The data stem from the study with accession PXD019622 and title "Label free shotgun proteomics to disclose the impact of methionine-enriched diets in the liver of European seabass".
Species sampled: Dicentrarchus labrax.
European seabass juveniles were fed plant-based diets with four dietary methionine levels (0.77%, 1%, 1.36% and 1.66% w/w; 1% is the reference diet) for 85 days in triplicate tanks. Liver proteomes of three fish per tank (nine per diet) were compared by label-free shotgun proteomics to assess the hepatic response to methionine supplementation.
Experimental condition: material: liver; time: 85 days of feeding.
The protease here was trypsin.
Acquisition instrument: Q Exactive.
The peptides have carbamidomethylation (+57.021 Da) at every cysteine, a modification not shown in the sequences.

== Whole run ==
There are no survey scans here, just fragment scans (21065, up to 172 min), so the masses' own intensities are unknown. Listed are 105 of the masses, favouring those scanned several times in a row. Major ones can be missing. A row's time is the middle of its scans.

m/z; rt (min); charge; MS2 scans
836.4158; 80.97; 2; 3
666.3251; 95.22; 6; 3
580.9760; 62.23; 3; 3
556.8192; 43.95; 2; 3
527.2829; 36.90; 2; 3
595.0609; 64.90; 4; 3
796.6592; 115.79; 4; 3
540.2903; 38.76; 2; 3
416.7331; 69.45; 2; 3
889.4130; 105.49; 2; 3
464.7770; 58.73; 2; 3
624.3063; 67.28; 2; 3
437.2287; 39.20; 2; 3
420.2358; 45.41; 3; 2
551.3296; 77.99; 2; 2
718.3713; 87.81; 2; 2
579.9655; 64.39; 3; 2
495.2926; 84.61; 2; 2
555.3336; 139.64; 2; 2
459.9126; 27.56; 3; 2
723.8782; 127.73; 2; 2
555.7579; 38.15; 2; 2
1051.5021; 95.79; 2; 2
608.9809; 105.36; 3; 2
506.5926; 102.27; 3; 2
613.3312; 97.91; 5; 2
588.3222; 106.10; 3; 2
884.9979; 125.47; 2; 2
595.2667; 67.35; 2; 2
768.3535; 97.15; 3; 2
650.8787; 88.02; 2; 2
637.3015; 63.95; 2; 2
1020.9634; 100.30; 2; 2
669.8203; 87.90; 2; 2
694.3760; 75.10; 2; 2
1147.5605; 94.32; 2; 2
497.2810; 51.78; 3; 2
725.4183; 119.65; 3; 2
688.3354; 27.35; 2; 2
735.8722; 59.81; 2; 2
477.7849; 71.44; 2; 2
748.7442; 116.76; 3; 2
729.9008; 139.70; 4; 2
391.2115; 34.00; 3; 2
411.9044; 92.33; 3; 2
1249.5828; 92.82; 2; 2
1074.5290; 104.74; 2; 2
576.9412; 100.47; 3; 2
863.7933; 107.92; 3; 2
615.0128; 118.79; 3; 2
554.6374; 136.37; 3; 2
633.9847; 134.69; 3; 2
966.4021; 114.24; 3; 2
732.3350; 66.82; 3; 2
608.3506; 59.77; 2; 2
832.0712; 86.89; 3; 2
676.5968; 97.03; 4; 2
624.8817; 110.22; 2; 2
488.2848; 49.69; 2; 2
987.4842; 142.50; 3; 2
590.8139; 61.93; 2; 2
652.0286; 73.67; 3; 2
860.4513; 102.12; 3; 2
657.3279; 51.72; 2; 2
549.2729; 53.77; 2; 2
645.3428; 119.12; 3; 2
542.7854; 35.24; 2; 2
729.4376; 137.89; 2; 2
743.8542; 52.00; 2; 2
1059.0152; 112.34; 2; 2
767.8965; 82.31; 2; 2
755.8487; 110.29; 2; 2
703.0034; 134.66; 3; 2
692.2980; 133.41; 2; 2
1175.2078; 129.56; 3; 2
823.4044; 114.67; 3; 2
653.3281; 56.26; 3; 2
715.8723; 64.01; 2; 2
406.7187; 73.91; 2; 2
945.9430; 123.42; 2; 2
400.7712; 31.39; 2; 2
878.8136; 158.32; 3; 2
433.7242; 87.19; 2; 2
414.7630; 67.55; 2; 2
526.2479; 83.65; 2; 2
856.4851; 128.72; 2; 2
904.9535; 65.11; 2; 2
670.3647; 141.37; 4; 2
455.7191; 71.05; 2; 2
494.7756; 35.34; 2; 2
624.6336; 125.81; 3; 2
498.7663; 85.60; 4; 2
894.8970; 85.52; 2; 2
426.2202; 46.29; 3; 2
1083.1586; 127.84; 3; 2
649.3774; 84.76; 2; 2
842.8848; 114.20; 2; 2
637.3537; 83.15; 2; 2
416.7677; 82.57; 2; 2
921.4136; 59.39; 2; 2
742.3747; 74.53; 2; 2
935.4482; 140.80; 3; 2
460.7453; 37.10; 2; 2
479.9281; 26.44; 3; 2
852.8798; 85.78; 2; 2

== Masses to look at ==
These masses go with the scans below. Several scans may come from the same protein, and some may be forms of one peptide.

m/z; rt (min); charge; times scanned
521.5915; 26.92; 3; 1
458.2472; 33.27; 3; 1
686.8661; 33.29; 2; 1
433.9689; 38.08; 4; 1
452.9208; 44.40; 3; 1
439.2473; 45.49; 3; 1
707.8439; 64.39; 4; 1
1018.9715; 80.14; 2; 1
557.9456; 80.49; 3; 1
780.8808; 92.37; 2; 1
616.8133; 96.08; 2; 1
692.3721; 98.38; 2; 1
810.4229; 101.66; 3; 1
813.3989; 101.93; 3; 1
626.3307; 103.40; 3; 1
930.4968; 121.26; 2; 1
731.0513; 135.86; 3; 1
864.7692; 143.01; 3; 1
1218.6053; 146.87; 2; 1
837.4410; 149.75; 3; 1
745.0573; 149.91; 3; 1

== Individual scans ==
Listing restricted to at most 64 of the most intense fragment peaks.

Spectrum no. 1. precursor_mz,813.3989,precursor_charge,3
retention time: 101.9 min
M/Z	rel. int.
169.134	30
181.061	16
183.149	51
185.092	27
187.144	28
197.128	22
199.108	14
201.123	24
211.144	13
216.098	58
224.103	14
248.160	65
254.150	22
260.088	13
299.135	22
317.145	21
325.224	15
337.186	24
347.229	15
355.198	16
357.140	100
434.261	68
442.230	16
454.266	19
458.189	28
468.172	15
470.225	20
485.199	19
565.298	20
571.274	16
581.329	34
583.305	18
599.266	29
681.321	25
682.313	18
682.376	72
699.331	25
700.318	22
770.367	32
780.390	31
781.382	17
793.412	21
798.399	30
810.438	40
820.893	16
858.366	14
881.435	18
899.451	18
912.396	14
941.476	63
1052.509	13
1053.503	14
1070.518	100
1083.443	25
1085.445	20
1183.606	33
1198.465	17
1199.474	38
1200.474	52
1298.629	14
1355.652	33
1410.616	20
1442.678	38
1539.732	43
Peptide call: SQTEGPVVTPSGDIEMQTFSVTK
Est. probability: 99%
Labelled peaks: 169.134 (int. PV-CO) | 185.092 (int. PS) | 197.128 (int. PV) | 199.108 (int. TP) | 201.123 (int. VT) | 216.098 (b2) | 248.160 (y2) | 254.150 (int. GPV) | 260.088 (int. SGD) | 299.135 (b3-H2O) | 317.145 (b3) | 347.229 (y3) | 357.140 (int. PSGD) | 434.261 (y4) | 470.225 (int. PSGDI) | 485.199 (b5-H2O) | 581.329 (y5) | 583.305 (y10-H2O++) | 599.266 (int. PSGDIE) | 681.321 (b7-H2O) | 682.376 (y6) | 699.331 (b7) | 770.367 (y14++) | 780.390 (b8-H2O) | 793.412 (y7-NH3) | 798.399 (b8) | 810.438 (y7) | 820.893 (y15++) | 881.435 (b9-H2O) | 899.451 (b9) | 941.476 (y8) | 1052.509 (y9-H2O) | 1070.518 (y9) | 1183.606 (y10) | 1298.629 (y11) | 1355.652 (y12) | 1442.678 (y13) | 1539.732 (y14)

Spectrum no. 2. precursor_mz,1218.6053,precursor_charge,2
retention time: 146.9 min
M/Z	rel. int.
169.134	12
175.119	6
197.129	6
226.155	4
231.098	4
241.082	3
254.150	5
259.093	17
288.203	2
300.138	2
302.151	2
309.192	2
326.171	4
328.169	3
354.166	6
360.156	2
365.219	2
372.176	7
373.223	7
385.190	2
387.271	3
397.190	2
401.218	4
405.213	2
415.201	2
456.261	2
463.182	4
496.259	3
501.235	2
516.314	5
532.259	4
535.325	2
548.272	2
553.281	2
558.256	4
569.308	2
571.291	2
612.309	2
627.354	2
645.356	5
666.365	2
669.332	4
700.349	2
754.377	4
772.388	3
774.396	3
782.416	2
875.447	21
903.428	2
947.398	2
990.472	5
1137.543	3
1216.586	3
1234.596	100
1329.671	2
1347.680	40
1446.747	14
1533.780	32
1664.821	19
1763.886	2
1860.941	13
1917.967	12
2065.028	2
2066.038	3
Peptide call: EEIFGPVMSVLPFDTEEEVIR
Est. probability: 99%
Labelled peaks: 169.134 (int. PV-CO) | 175.119 (y1) | 197.129 (int. PV) | 231.098 (a2) | 241.082 (b2-H2O) | 254.150 (int. GPV) | 259.093 (b2) | 288.203 (y2) | 302.151 (int. FGP) | 328.169 (int. PVM) | 354.166 (b3-H2O) | 360.156 (int. PFD) | 372.176 (b3) | 385.190 (int. GPVM) | 387.271 (y3) | 401.218 (int. FGPV) | 415.201 (int. PVMS) | 501.235 (b4-H2O) | 516.314 (y4) | 558.256 (b5-H2O) | 627.354 (int. PVMSVL) | 645.356 (y5) | 754.377 (b7-H2O) | 772.388 (b7) | 774.396 (y6) | 875.447 (y7) | 903.428 (b8) | 1137.543 (y9) | 1216.586 (y10-H2O) | 1234.596 (y10) | 1329.671 (y11-H2O) | 1347.680 (y11) | 1446.747 (b13) | 1533.780 (y13) | 1664.821 (y14) | 1763.886 (y15) | 1860.941 (y16) | 1917.967 (y17) | 2065.028 (y18) | 2066.038 (y18 isotope)

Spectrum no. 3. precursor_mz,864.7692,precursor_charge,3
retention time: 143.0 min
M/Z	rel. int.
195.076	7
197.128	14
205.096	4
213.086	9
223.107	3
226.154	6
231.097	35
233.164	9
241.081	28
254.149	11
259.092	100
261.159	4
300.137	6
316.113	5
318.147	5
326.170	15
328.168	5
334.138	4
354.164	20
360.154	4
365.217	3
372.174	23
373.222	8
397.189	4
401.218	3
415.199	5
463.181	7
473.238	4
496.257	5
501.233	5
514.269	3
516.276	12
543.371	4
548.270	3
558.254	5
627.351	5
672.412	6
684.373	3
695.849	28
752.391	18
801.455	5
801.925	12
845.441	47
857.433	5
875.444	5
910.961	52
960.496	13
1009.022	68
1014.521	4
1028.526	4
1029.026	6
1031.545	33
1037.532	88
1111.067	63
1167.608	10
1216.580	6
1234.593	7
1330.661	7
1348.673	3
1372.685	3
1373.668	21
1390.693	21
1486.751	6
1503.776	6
Compared with scan 2, the neutral mass is about 156.09 Da heavier. Recurring here: scan 2's b2 and b3. Moved by the same mass: that scan's y3 to 543.371 (y4 here), y4 to 672.412 (y5 here), y5 to 801.455 (y6 here), y7 to 1031.545 (y8 here), y10 to 1390.693 (y11 here).
Peptide call: EEIFGPVMSVLPFDTEEEVIRR
Est. probability: 99%
Labelled peaks: 197.128 (int. PV) | 205.096 (int. FG) | 231.097 (a2) | 233.164 (int. IF-CO) | 241.081 (b2-H2O) | 254.149 (int. GPV) | 259.092 (b2) | 261.159 (int. IF) | 300.137 (int. VMS-H2O) | 318.147 (int. VMS) | 328.168 (int. PVM) | 354.164 (b3-H2O) | 360.154 (int. PFD) | 372.174 (b3) | 401.218 (int. FGPV) | 415.199 (int. PVMS) | 473.238 (int. LPFD) | 501.233 (b4-H2O) | 514.269 (int. PVMSV) | 516.276 (y8++) | 543.371 (y4) | 558.254 (b5-H2O) | 627.351 (int. PVMSVL) | 672.412 (y5) | 695.849 (y11++) | 752.391 (y12++) | 801.455 (y6) | 801.925 (y13++) | 845.441 (y14++) | 910.961 (y15++) | 960.496 (y16++) | 1009.022 (y17++) | 1014.521 (y8-NH3) | 1028.526 (y18-H2O++) | 1029.026 (y18-NH3++) | 1031.545 (y8) | 1037.532 (y18++) | 1111.067 (y19++) | 1167.608 (y20++) | 1372.685 (y11-H2O) | 1373.668 (y11-NH3) | 1390.693 (y11) | 1486.751 (y12-NH3) | 1503.776 (y12)

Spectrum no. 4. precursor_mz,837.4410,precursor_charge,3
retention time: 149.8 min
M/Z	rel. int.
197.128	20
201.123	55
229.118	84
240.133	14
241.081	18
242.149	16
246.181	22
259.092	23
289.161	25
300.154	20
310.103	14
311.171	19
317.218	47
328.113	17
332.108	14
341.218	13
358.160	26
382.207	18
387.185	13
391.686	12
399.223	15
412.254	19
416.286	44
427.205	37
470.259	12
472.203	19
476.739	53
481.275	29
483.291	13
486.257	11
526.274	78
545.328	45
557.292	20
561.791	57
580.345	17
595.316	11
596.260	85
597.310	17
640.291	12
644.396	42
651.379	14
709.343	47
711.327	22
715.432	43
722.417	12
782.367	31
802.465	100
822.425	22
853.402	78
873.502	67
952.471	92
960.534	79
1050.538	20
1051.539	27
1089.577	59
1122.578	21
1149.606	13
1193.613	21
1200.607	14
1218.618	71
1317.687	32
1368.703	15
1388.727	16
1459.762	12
Peptide call: VEENPAAAAVVAAVEESASAVEVAVK
Est. probability: 99%
Labelled peaks: 201.123 (a2) | 229.118 (b2) | 240.133 (int. PAA) | 241.081 (int. EE-H2O) | 242.149 (int. AAV) | 246.181 (y2) | 259.092 (int. EE) | 300.154 (int. AVE) | 311.171 (int. PAAA) | 317.218 (y3) | 341.218 (int. AAVV) | 358.160 (b3) | 382.207 (int. PAAAA) | 387.185 (int. SAVE) | 399.223 (int. AVEV) | 416.286 (y4) | 472.203 (b4) | 481.275 (int. PAAAAV) | 545.328 (y5) | 640.291 (b6) | 644.396 (y6) | 711.327 (b7) | 715.432 (y7) | 782.367 (b8) | 802.465 (y8) | 853.402 (b9) | 873.502 (y9) | 952.471 (b10) | 960.534 (y10) | 1051.539 (b11) | 1089.577 (y11) | 1122.578 (b12) | 1193.613 (b13) | 1200.607 (y12-H2O) | 1218.618 (y12) | 1317.687 (y13) | 1388.727 (y14) | 1459.762 (y15)
Apparently also in the isolation window: GQTEAEAQSTVSTAVDLLLGCFGR (3+), giving 596.260 (y5) | 709.343 (y6) | 822.425 (y7) | 1050.538 (y9) | 1149.606 (y10)

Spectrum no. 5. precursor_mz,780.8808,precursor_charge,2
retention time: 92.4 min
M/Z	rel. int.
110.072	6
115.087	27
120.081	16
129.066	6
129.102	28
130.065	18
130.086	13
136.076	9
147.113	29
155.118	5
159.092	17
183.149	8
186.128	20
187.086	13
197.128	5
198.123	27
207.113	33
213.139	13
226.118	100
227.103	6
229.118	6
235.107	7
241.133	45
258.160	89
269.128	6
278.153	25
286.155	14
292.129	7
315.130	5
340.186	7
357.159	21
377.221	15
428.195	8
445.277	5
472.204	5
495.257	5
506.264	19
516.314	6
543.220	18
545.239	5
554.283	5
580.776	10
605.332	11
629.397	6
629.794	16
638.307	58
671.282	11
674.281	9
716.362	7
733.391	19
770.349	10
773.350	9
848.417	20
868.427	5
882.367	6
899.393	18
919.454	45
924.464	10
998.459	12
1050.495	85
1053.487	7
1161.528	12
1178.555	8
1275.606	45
Peptide call: WVPQMADQVEVMK
Est. probability: 99%
Labelled peaks: 129.102 (y1-H2O) | 130.086 (y1-NH3) | 147.113 (y1) | 159.092 (Imm-W) | 197.128 (int. VP) | 198.123 (int. PQ-CO) | 226.118 (int. PQ) | 229.118 (int. VE) | 258.160 (a2) | 278.153 (y2) | 286.155 (b2) | 315.130 (int. ADQ) | 357.159 (int. PQM) | 377.221 (y3) | 428.195 (int. PQMA) | 472.204 (int. DQVE) | 506.264 (y4) | 543.220 (int. PQMAD) | 580.776 (y10-H2O++) | 605.332 (y5) | 629.794 (y11-NH3++) | 638.307 (y11++) | 671.282 (int. PQMADQ) | 716.362 (y6-NH3) | 733.391 (y6) | 848.417 (y7) | 919.454 (y8) | 1050.495 (y9) | 1161.528 (y10-NH3) | 1178.555 (y10) | 1275.606 (y11)

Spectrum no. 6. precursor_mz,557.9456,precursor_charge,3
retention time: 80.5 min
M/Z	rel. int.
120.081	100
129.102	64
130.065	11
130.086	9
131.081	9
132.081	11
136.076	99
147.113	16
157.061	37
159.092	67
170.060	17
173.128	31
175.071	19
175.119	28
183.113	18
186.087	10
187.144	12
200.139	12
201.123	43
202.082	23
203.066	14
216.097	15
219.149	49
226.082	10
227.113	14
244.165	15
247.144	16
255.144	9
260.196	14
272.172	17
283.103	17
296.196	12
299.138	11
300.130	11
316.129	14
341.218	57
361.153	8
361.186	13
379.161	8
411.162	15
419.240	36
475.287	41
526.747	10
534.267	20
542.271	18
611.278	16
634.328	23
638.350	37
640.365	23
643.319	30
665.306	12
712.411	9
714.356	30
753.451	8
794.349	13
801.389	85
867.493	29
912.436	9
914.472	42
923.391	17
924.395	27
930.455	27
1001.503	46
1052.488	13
Peptide call: ENGQVTIEYYSQLK
Est. probability: 90%
Labelled peaks: 129.102 (y1-H2O) | 130.086 (y1-NH3) | 136.076 (Imm-Y) | 147.113 (y1) | 216.097 (a2) | 226.082 (b2-H2O) | 260.196 (y2) | 283.103 (b3-H2O) | 300.130 (int. NGQ) | 361.153 (int. YSQ-H2O) | 379.161 (int. YSQ) | 411.162 (b4-H2O) | 475.287 (y4) | 611.278 (b6-H2O) | 638.350 (y5) | 930.455 (y7)

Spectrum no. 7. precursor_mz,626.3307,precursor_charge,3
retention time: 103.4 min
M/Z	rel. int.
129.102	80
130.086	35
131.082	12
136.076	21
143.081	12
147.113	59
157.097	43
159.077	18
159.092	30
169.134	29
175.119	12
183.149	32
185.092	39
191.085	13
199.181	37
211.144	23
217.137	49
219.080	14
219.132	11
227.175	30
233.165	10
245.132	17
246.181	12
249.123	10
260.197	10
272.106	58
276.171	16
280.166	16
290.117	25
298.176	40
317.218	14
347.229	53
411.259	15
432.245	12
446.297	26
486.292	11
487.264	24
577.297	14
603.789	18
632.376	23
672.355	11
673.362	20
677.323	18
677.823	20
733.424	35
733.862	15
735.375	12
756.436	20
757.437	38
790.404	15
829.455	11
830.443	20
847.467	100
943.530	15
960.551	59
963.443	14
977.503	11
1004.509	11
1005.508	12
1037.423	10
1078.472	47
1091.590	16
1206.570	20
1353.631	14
Peptide call: SPLLIFKDCELEN(+0.98)AVK
Est. probability: 99%
Labelled peaks: 129.102 (y1-H2O) | 130.086 (y1-NH3) | 147.113 (y1) | 157.097 (a2) | 185.092 (b2) | 246.181 (y2) | 280.166 (b3-H2O) | 298.176 (b3) | 317.218 (y3) | 411.259 (b4) | 432.245 (y4) | 603.789 (y10++) | 677.323 (y11++) | 677.823 (y11++ isotope) | 733.862 (y12++) | 790.404 (y13++) | 963.443 (y8) | 1078.472 (y9) | 1206.570 (y10) | 1353.631 (y11)

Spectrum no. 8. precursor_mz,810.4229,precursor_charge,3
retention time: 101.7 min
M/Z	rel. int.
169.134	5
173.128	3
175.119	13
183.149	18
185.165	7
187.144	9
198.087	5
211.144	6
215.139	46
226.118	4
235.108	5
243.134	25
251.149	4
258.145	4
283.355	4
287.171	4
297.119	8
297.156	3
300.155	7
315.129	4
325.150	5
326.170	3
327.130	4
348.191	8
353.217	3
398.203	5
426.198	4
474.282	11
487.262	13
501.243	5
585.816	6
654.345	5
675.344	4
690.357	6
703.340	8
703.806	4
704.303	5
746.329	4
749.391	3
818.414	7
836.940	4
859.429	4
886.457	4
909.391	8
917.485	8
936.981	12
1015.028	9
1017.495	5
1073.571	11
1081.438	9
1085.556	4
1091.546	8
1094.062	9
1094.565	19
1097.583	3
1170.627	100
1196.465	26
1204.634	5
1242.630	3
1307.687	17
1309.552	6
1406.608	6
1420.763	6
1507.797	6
Peptide call: LEGTGVTTYSLHPGVVQTDLWR
Est. probability: 99%
Labelled peaks: 175.119 (y1) | 215.139 (a2) | 243.134 (b2) | 251.149 (int. LH) | 258.145 (int. TGV) | 300.155 (b3) | 353.217 (int. PGVV) | 474.282 (y3) | 501.243 (int. YSLH) | 585.816 (y10++) | 654.345 (y11++) | 690.357 (y5) | 818.414 (y6) | 886.457 (y15++) | 917.485 (y7) | 936.981 (y16++) | 1015.028 (y18++) | 1073.571 (y9) | 1085.556 (y20-NH3++) | 1094.062 (y20++) | 1094.565 (y20++ isotope) | 1170.627 (y10) | 1307.687 (y11) | 1420.763 (y12) | 1507.797 (y13)

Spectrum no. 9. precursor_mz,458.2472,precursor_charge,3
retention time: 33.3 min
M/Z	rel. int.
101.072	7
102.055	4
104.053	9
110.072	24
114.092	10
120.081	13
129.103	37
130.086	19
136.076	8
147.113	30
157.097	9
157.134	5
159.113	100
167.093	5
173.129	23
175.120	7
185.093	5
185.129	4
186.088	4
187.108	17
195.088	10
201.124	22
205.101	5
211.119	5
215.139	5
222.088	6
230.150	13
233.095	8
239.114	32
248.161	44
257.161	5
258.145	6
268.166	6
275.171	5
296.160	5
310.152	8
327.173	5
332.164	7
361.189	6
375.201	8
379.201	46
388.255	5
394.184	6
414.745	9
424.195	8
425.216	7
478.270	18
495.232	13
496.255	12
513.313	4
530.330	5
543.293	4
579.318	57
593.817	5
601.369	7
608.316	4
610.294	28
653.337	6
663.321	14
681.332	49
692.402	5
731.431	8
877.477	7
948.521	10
Peptide call: SVTHANALTVMTK
Est. probability: 99%
Labelled peaks: 104.053 (Imm-M) | 110.072 (Imm-H) | 129.103 (y1-H2O) | 130.086 (y1-NH3) | 147.113 (y1) | 157.134 (int. AL-CO) | 159.113 (a2) | 173.129 (int. VT-CO) | 185.129 (int. AL) | 186.088 (int. AN) | 187.108 (b2) | 201.124 (int. VT) | 205.101 (int. MT-CO) | 211.119 (int. TH-CO) | 215.139 (int. LT) | 230.150 (y2-H2O) | 233.095 (int. MT) | 239.114 (int. TH) | 248.161 (y2) | 310.152 (int. THA) | 332.164 (b7-H2O++) | 361.189 (y3-H2O) | 379.201 (y3) | 394.184 (int. HANA) | 424.195 (int. THAN) | 425.216 (b4) | 478.270 (y4) | 496.255 (b5) | 543.293 (y10++) | 579.318 (y5) | 593.817 (y11++) | 610.294 (b6) | 653.337 (a7) | 663.321 (b7-H2O) | 681.332 (b7) | 692.402 (y6) | 877.477 (y8) | 948.521 (y9)

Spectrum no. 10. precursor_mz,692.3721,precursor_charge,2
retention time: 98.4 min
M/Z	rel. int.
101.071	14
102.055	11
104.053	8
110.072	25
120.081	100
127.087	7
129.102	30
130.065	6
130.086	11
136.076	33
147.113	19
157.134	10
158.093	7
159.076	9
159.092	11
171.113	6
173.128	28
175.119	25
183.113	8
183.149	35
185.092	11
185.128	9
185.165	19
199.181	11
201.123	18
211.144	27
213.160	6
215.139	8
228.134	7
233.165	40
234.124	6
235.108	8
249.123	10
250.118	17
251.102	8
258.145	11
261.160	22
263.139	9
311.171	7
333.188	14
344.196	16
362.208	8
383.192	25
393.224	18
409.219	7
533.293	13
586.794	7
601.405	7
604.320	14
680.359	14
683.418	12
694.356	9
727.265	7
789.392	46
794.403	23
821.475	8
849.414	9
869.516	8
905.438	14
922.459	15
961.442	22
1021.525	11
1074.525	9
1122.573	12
Peptide call: VIPLGDPMLDGTR
Est. probability: 90%
Labelled peaks: 104.053 (Imm-M) | 158.093 (y1-NH3) | 175.119 (y1) | 185.165 (a2) | 213.160 (b2) | 333.188 (y3) | 789.392 (y7) | 961.442 (y9) | 1074.525 (y10)
Apparently also in the isolation window: LFTVQNFGSLEK (2+), giving 147.113 (y1) | 261.160 (b2) | 362.208 (b3) | 533.293 (y5) | 680.359 (y6) | 794.403 (y7) | 922.459 (y8) | 1021.525 (y9) | 1122.573 (y10)

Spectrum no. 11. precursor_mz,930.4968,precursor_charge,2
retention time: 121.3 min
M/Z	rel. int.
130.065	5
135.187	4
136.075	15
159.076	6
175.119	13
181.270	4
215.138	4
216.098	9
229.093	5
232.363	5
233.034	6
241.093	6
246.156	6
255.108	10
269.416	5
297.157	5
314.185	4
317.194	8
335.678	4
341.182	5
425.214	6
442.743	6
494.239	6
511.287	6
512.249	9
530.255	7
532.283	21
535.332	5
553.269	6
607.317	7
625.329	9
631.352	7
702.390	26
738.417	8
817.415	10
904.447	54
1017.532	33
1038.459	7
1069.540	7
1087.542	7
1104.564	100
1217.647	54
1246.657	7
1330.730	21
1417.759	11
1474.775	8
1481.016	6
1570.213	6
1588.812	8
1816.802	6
Peptide call: TGLGGGSLLSLSDAVSQAAR
Est. probability: 99%
Labelled peaks: 159.076 (b2) | 175.119 (y1) | 216.098 (int. SQ) | 246.156 (y2) | 317.194 (y3) | 425.214 (b6-H2O) | 512.249 (b7-H2O) | 530.255 (b7) | 532.283 (y5) | 625.329 (b8-H2O) | 631.352 (y6) | 702.390 (y7) | 738.417 (b9-H2O) | 817.415 (y8) | 904.447 (y9) | 1017.532 (y10) | 1087.542 (y11-NH3) | 1104.564 (y11) | 1217.647 (y12) | 1330.730 (y13) | 1417.759 (y14) | 1474.775 (y15)

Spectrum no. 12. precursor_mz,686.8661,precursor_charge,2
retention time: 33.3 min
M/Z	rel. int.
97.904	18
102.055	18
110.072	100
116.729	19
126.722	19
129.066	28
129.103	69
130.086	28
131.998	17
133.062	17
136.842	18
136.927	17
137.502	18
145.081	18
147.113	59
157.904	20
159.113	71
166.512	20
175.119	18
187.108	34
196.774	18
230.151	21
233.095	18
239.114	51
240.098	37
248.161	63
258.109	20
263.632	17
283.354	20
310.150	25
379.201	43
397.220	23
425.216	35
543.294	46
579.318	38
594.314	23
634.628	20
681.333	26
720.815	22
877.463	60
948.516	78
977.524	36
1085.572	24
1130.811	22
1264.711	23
Same neutral mass as scan 9, in a different charge state and at about the same time. The peaks in common include that scan's b4, b7, y1, y2, y3, y5, y9 and y10++.
Peptide call: SVTHANALTVMTK
Est. probability: 99%
Labelled peaks: 110.072 (Imm-H) | 129.103 (y1-H2O) | 130.086 (y1-NH3) | 147.113 (y1) | 159.113 (a2) | 187.108 (b2) | 230.151 (y2-H2O) | 233.095 (int. MT) | 239.114 (int. TH) | 248.161 (y2) | 310.150 (int. THA) | 379.201 (y3) | 397.220 (a4) | 425.216 (b4) | 543.294 (y10++) | 579.318 (y5) | 681.333 (b7) | 877.463 (b9-H2O) | 948.516 (y9) | 1085.572 (y10)

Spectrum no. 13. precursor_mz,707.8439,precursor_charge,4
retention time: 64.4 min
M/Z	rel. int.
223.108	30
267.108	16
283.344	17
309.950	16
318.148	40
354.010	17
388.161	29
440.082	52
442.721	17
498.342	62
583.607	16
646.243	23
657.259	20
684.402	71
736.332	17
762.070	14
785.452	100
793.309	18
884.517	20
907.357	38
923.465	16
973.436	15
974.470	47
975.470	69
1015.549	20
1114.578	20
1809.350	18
Peptide call: SYHEEFNPPKEPMKDDVTGEPLIR
Est. probability: 90%
Labelled peaks: 223.108 (a2) | 267.108 (int. HE) | 388.161 (b3) | 498.342 (y4) | 646.243 (b5) | 684.402 (y6) | 785.452 (y7) | 793.309 (b6) | 884.517 (y8) | 907.357 (b7) | 1114.578 (y10)

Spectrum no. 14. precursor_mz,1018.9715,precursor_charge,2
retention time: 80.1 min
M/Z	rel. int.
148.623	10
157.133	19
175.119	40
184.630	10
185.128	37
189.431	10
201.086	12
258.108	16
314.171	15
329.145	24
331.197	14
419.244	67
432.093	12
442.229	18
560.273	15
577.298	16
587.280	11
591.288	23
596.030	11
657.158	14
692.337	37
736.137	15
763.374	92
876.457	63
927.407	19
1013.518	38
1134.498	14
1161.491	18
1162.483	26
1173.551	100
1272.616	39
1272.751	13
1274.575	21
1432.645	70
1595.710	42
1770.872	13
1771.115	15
Peptide call: LAEQYCVCHLATGDMLR
Est. probability: 99%
Labelled peaks: 157.133 (a2) | 175.119 (y1) | 185.128 (b2) | 201.086 (int. AE) | 258.108 (int. EQ) | 314.171 (b3) | 329.145 (int. AEQ) | 419.244 (y3) | 442.229 (b4) | 587.280 (y10++) | 591.288 (y5) | 692.337 (y6) | 763.374 (y7) | 876.457 (y8) | 1013.518 (y9) | 1161.491 (b9) | 1173.551 (y10) | 1272.616 (y11) | 1274.575 (b10) | 1432.645 (y12) | 1595.710 (y13)

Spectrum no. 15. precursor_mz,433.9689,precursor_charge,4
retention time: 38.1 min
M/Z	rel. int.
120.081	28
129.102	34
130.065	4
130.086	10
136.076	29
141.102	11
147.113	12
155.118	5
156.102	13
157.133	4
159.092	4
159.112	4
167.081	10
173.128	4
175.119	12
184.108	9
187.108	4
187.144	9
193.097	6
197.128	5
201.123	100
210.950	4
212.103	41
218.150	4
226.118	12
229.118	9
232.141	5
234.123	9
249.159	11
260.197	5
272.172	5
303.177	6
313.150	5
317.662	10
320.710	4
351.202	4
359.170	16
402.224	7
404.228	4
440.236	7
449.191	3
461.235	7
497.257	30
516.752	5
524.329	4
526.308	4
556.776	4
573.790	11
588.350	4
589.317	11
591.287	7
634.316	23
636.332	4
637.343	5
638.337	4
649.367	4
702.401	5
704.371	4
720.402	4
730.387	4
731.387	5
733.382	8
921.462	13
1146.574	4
Peptide call: DIPNFPQSTVHGHAGR
Est. probability: 99%
Labelled peaks: 120.081 (Imm-F) | 175.119 (y1) | 184.108 (int. PN-CO) | 201.123 (a2) | 212.103 (int. PN) | 226.118 (int. PQ) | 229.118 (b2) | 232.141 (y2) | 303.177 (y3) | 313.150 (int. PQS) | 317.662 (y6++) | 359.170 (int. PNF) | 440.236 (y4) | 461.235 (y9++) | 497.257 (y5) | 516.752 (y10-NH3++) | 573.790 (y11++) | 634.316 (y6) | 733.382 (y7) | 921.462 (y9) | 1146.574 (y11)

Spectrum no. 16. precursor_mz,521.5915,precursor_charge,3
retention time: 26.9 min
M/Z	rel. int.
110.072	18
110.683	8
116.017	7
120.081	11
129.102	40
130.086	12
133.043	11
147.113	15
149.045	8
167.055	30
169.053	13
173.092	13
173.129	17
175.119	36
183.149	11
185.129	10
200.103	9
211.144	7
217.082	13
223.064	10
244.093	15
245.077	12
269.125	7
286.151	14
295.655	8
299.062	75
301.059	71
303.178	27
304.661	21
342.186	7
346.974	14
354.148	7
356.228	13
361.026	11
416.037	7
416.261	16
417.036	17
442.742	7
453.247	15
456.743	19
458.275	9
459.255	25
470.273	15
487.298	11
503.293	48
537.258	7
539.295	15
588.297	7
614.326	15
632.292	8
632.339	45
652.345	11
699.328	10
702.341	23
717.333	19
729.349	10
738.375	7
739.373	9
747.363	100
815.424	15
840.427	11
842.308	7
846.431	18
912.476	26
Peptide call: KNINCSVDESLQR
Est. probability: 99%
Labelled peaks: 133.043 (Imm-C(cam)) | 175.119 (y1) | 286.151 (y2-NH3) | 303.178 (y2) | 356.228 (b3) | 416.261 (y3) | 453.247 (b4-NH3) | 470.273 (b4) | 503.293 (y4) | 614.326 (y5-H2O) | 632.339 (y5) | 699.328 (b6-H2O) | 717.333 (b6) | 729.349 (y6-H2O) | 747.363 (y6) | 846.431 (y7)
Apparently also in the isolation window: MPINEPASGK (2+), giving 147.113 (y1) | 342.186 (b3) | 459.255 (y5) | 588.297 (y6) | 702.341 (y7) | 815.424 (y8) | 912.476 (y9)

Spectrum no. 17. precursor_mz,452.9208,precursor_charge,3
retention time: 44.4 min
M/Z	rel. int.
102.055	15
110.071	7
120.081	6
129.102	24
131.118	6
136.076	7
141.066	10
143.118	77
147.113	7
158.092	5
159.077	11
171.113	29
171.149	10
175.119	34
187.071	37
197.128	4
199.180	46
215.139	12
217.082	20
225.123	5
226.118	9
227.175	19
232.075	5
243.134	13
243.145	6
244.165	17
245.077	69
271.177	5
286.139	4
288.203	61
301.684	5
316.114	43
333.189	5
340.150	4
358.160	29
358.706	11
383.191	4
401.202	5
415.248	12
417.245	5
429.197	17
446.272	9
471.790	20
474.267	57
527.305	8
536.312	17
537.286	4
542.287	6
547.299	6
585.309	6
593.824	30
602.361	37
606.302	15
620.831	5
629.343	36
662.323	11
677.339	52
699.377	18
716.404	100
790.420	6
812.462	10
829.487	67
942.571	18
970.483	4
Peptide call: VADELLNKGEIR
Est. probability: 99%
Labelled peaks: 102.055 (Imm-E) | 143.118 (a2) | 158.092 (y1-NH3) | 159.077 (int. AD-CO) | 171.113 (b2) | 175.119 (y1) | 187.071 (int. AD) | 199.180 (int. LL-CO) | 215.139 (int. EL-CO) | 217.082 (int. DE-CO) | 225.123 (int. EL-H2O) | 227.175 (int. LL) | 243.134 (int. EL) | 243.145 (int. NK) | 245.077 (int. DE) | 271.177 (y2-NH3) | 286.139 (b3) | 288.203 (y2) | 301.684 (y5++) | 316.114 (int. ADE) | 340.150 (int. DEL-H2O) | 358.160 (int. DEL) | 358.706 (y6++) | 415.248 (y7++) | 417.245 (y3) | 429.197 (int. ADEL) | 471.790 (y8++) | 474.267 (y4) | 527.305 (y9-H2O++) | 536.312 (y9++) | 585.309 (y10-NH3++) | 593.824 (y10++) | 602.361 (y5) | 620.831 (y11-NH3++) | 629.343 (y11++) | 699.377 (y6-NH3) | 716.404 (y6) | 812.462 (y7-NH3) | 829.487 (y7) | 942.571 (y8)

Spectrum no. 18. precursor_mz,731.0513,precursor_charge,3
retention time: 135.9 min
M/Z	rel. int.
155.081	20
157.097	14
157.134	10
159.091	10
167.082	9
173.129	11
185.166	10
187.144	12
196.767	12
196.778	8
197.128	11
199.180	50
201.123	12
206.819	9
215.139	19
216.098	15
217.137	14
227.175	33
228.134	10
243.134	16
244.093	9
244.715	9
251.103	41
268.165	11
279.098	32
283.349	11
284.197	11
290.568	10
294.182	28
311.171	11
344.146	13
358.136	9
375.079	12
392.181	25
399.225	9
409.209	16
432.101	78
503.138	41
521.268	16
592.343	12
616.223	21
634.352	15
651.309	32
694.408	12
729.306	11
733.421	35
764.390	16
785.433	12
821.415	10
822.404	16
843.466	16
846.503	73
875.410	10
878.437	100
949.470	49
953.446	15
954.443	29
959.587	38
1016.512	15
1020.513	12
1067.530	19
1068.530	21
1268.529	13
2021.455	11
Peptide call: LLGVETVMLTNAAGGLNQDFK
Est. probability: 99%
Labelled peaks: 199.180 (a2) | 227.175 (b2) | 228.134 (int. GGL) | 284.197 (b3) | 294.182 (y2) | 358.136 (int. NQD) | 392.181 (y3-NH3) | 399.225 (int. LGVE) | 409.209 (y3) | 651.309 (y5) | 694.408 (b7-H2O) | 764.390 (y6) | 821.415 (y7) | 843.466 (b8) | 878.437 (y8) | 949.470 (y9) | 1020.513 (y10)

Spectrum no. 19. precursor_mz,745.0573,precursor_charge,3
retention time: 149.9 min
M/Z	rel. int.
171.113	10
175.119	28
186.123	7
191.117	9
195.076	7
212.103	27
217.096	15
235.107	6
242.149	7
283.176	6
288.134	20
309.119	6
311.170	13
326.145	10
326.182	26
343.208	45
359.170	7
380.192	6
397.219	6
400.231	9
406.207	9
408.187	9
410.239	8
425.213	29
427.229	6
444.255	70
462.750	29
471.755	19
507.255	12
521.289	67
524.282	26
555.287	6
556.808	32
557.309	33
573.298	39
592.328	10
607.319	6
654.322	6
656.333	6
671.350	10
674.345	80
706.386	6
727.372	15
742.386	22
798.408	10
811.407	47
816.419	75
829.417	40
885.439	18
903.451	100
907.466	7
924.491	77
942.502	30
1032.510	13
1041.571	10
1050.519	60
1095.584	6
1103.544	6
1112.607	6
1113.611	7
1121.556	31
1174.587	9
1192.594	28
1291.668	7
Peptide call: NPNVVFASIVAAFSAATETPAR
Est. probability: 99%
Labelled peaks: 171.113 (int. VA) | 175.119 (y1) | 195.076 (b2-NH3) | 212.103 (b2) | 217.096 (int. FS-H2O) | 235.107 (int. FS) | 242.149 (int. VAA) | 309.119 (b3-NH3) | 311.170 (int. PNV) | 326.145 (b3) | 326.182 (y3-NH3) | 343.208 (y3) | 397.219 (a4) | 408.187 (b4-NH3) | 410.239 (int. PNVV) | 425.213 (b4) | 427.229 (y4-NH3) | 444.255 (y4) | 507.255 (b5-NH3) | 524.282 (b5) | 555.287 (y5-H2O) | 557.309 (int. PNVVF) | 573.298 (y5) | 654.322 (b6-NH3) | 656.333 (y6-H2O) | 671.350 (b6) | 674.345 (y6) | 727.372 (y7-H2O) | 742.386 (b7) | 798.408 (y8-H2O) | 811.407 (b8-H2O) | 816.419 (y8) | 829.417 (b8) | 885.439 (y9-H2O) | 903.451 (y9) | 924.491 (b9-H2O) | 942.502 (b9) | 1032.510 (y10-H2O) | 1041.571 (b10) | 1050.519 (y10) | 1095.584 (b11-NH3) | 1103.544 (y11-H2O) | 1112.607 (b11) | 1113.611 (b11 isotope) | 1121.556 (y11) | 1174.587 (y12-H2O) | 1192.594 (y12) | 1291.668 (y13)

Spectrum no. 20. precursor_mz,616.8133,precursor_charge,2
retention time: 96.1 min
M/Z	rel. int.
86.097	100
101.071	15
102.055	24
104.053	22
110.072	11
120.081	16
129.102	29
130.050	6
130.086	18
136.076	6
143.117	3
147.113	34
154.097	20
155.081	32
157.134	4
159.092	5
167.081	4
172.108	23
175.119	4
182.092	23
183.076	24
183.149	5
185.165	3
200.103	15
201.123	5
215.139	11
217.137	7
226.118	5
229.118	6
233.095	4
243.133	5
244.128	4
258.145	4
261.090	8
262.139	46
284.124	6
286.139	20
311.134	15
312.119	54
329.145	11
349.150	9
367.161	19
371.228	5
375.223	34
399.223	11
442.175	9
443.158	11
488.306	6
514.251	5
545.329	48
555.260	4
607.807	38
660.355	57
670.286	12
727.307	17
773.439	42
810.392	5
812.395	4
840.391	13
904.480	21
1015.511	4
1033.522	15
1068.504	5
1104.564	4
Peptide call: QAEMLDGLLDK
Est. probability: 99%
Labelled peaks: 86.097 (Imm-L/I) | 101.071 (a1) | 102.055 (Imm-E) | 104.053 (Imm-M) | 129.102 (y1-H2O) | 130.086 (y1-NH3) | 147.113 (y1) | 172.108 (a2) | 182.092 (b2-H2O) | 183.076 (b2-NH3) | 200.103 (b2) | 201.123 (int. LD-CO) | 229.118 (int. LD) | 233.095 (int. EM-CO) | 244.128 (y2-H2O) | 261.090 (int. EM) | 262.139 (y2) | 286.139 (int. LDG) | 311.134 (b3-H2O) | 312.119 (b3-NH3) | 329.145 (b3) | 375.223 (y3) | 399.223 (int. LDGL) | 442.175 (b4-H2O) | 443.158 (b4-NH3) | 488.306 (y4) | 545.329 (y5) | 555.260 (b5-H2O) | 607.807 (prec-H2O++) | 660.355 (y6) | 670.286 (b6-H2O) | 727.307 (b7-H2O) | 773.439 (y7) | 840.391 (b8-H2O) | 904.480 (y8) | 1015.511 (y9-H2O) | 1033.522 (y9) | 1068.504 (b10-H2O) | 1104.564 (y10)

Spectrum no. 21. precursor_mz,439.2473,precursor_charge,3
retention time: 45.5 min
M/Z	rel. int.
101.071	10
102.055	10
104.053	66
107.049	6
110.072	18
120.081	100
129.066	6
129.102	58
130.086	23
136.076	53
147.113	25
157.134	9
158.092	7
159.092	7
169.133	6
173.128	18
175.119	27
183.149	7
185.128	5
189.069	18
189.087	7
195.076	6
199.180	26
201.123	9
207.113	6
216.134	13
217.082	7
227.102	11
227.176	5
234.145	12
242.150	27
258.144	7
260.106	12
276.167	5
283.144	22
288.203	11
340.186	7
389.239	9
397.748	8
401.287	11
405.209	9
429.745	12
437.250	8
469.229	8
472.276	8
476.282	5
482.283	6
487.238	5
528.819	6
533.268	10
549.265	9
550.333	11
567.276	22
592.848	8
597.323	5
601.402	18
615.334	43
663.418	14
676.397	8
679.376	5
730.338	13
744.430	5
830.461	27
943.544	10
Peptide call: MGALISKPQ(+0.98)LEK
Est. probability: 98%
Labelled peaks: 102.055 (Imm-E) | 104.053 (Imm-M) | 129.102 (y1-H2O) | 130.086 (y1-NH3) | 147.113 (y1) | 189.069 (b2) | 242.150 (int. GAL) | 258.144 (y2-H2O) | 260.106 (b3) | 340.186 (int. PQ(+0.98)L) | 389.239 (y3) | 469.229 (int. PQ(+0.98)LE) | 472.276 (y8++) | 528.819 (y9++) | 592.848 (y11++) | 597.323 (y5-H2O) | 615.334 (y5) | 830.461 (y7) | 943.544 (y8)

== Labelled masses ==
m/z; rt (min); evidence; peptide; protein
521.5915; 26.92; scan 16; KNINCSVDESLQR; hmgcl
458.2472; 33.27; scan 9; SVTHANALTVMTK; Anion exchange protein (A0A8C4H0F3)
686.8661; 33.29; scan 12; SVTHANALTVMTK; Anion exchange protein (A0A8C4H0F3)
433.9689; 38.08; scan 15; DIPNFPQSTVHGHAGR; Purine nucleoside phosphorylase (A0A8C4HG48)
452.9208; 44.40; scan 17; VADELLNKGEIR; Anion exchange protein (A0A8C4H0F3)
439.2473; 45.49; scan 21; MGALISKPQ(+0.98)LEK; Aldehyde dehydrogenase 9 family, member A1a, tandem duplicate 2 (A0A8P4JYZ5)
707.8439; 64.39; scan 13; SYHEEFNPPKEPMKDDVTGEPLIR; AK2
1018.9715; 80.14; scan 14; LAEQYCVCHLATGDMLR; AK2
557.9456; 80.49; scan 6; ENGQVTIEYYSQLK; Aldehyde dehydrogenase 9 family, member A1a, tandem duplicate 2 (A0A8P4JYZ5)
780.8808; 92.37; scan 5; WVPQMADQVEVMK; hmgcl
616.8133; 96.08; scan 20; QAEMLDGLLDK; AK2
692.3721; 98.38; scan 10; VIPLGDPMLDGTR; Aldehyde dehydrogenase 9 family, member A1a, tandem duplicate 2 (A0A8P4JYZ5)
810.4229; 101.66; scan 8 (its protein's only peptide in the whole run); LEGTGVTTYSLHPGVVQTDLWR; RDH12 (rests on one peptide)
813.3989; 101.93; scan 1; SQTEGPVVTPSGDIEMQTFSVTK; Anion exchange protein (A0A8C4H0F3)
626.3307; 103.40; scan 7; SPLLIFKDCELEN(+0.98)AVK; Aldehyde dehydrogenase 9 family, member A1a, tandem duplicate 2 (A0A8P4JYZ5)
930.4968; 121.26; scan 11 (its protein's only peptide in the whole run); TGLGGGSLLSLSDAVSQAAR; BCL2-associated athanogene 6 (A0A8C4GNN7) (rests on one peptide)
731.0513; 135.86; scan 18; LLGVETVMLTNAAGGLNQDFK; Purine nucleoside phosphorylase (A0A8C4HG48)
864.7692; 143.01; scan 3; EEIFGPVMSVLPFDTEEEVIRR; Aldehyde dehydrogenase 9 family, member A1a, tandem duplicate 2 (A0A8P4JYZ5)
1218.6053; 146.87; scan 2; EEIFGPVMSVLPFDTEEEVIR; Aldehyde dehydrogenase 9 family, member A1a, tandem duplicate 2 (A0A8P4JYZ5)
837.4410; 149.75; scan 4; VEENPAAAAVVAAVEESASAVEVAVK; S100 calcium binding protein U (A0A8C4GSZ8)
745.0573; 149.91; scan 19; NPNVVFASIVAAFSAATETPAR; AK2

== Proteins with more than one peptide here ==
- Scans 1, 9, 12 and 17: 3 peptides of Anion exchange protein (A0A8C4H0F3). These scans cover residues 101-112, 128-150 and 671-683 of its 846 residues.
- Scans 2, 3, 6, 7, 10 and 21: 6 peptides of Aldehyde dehydrogenase 9 family, member A1a, tandem duplicate 2 (LOC127350611, A0A8P4JYZ5). These scans cover residues 311-326, 366-390, 442-463 and 520-533 of its 546 residues.
- Scans 5 and 16: 2 peptides of hydroxymethylglutaryl-CoA lyase (hmgcl, A0A8C4DDR1). These scans cover residues 93-105 and 149-161 of its 337 residues.
- Scans 13, 14, 19 and 20: 4 peptides of Adenylate kinase 2, mitochondrial (AK2, A0A8C4GWE1). These scans cover residues 37-53, 109-119, 153-176 and 217-238 of its 243 residues.
- Scans 15 and 18: 2 peptides of Purine nucleoside phosphorylase (A0A8C4HG48). These scans cover residues 56-71 and 109-129 of its 314 residues.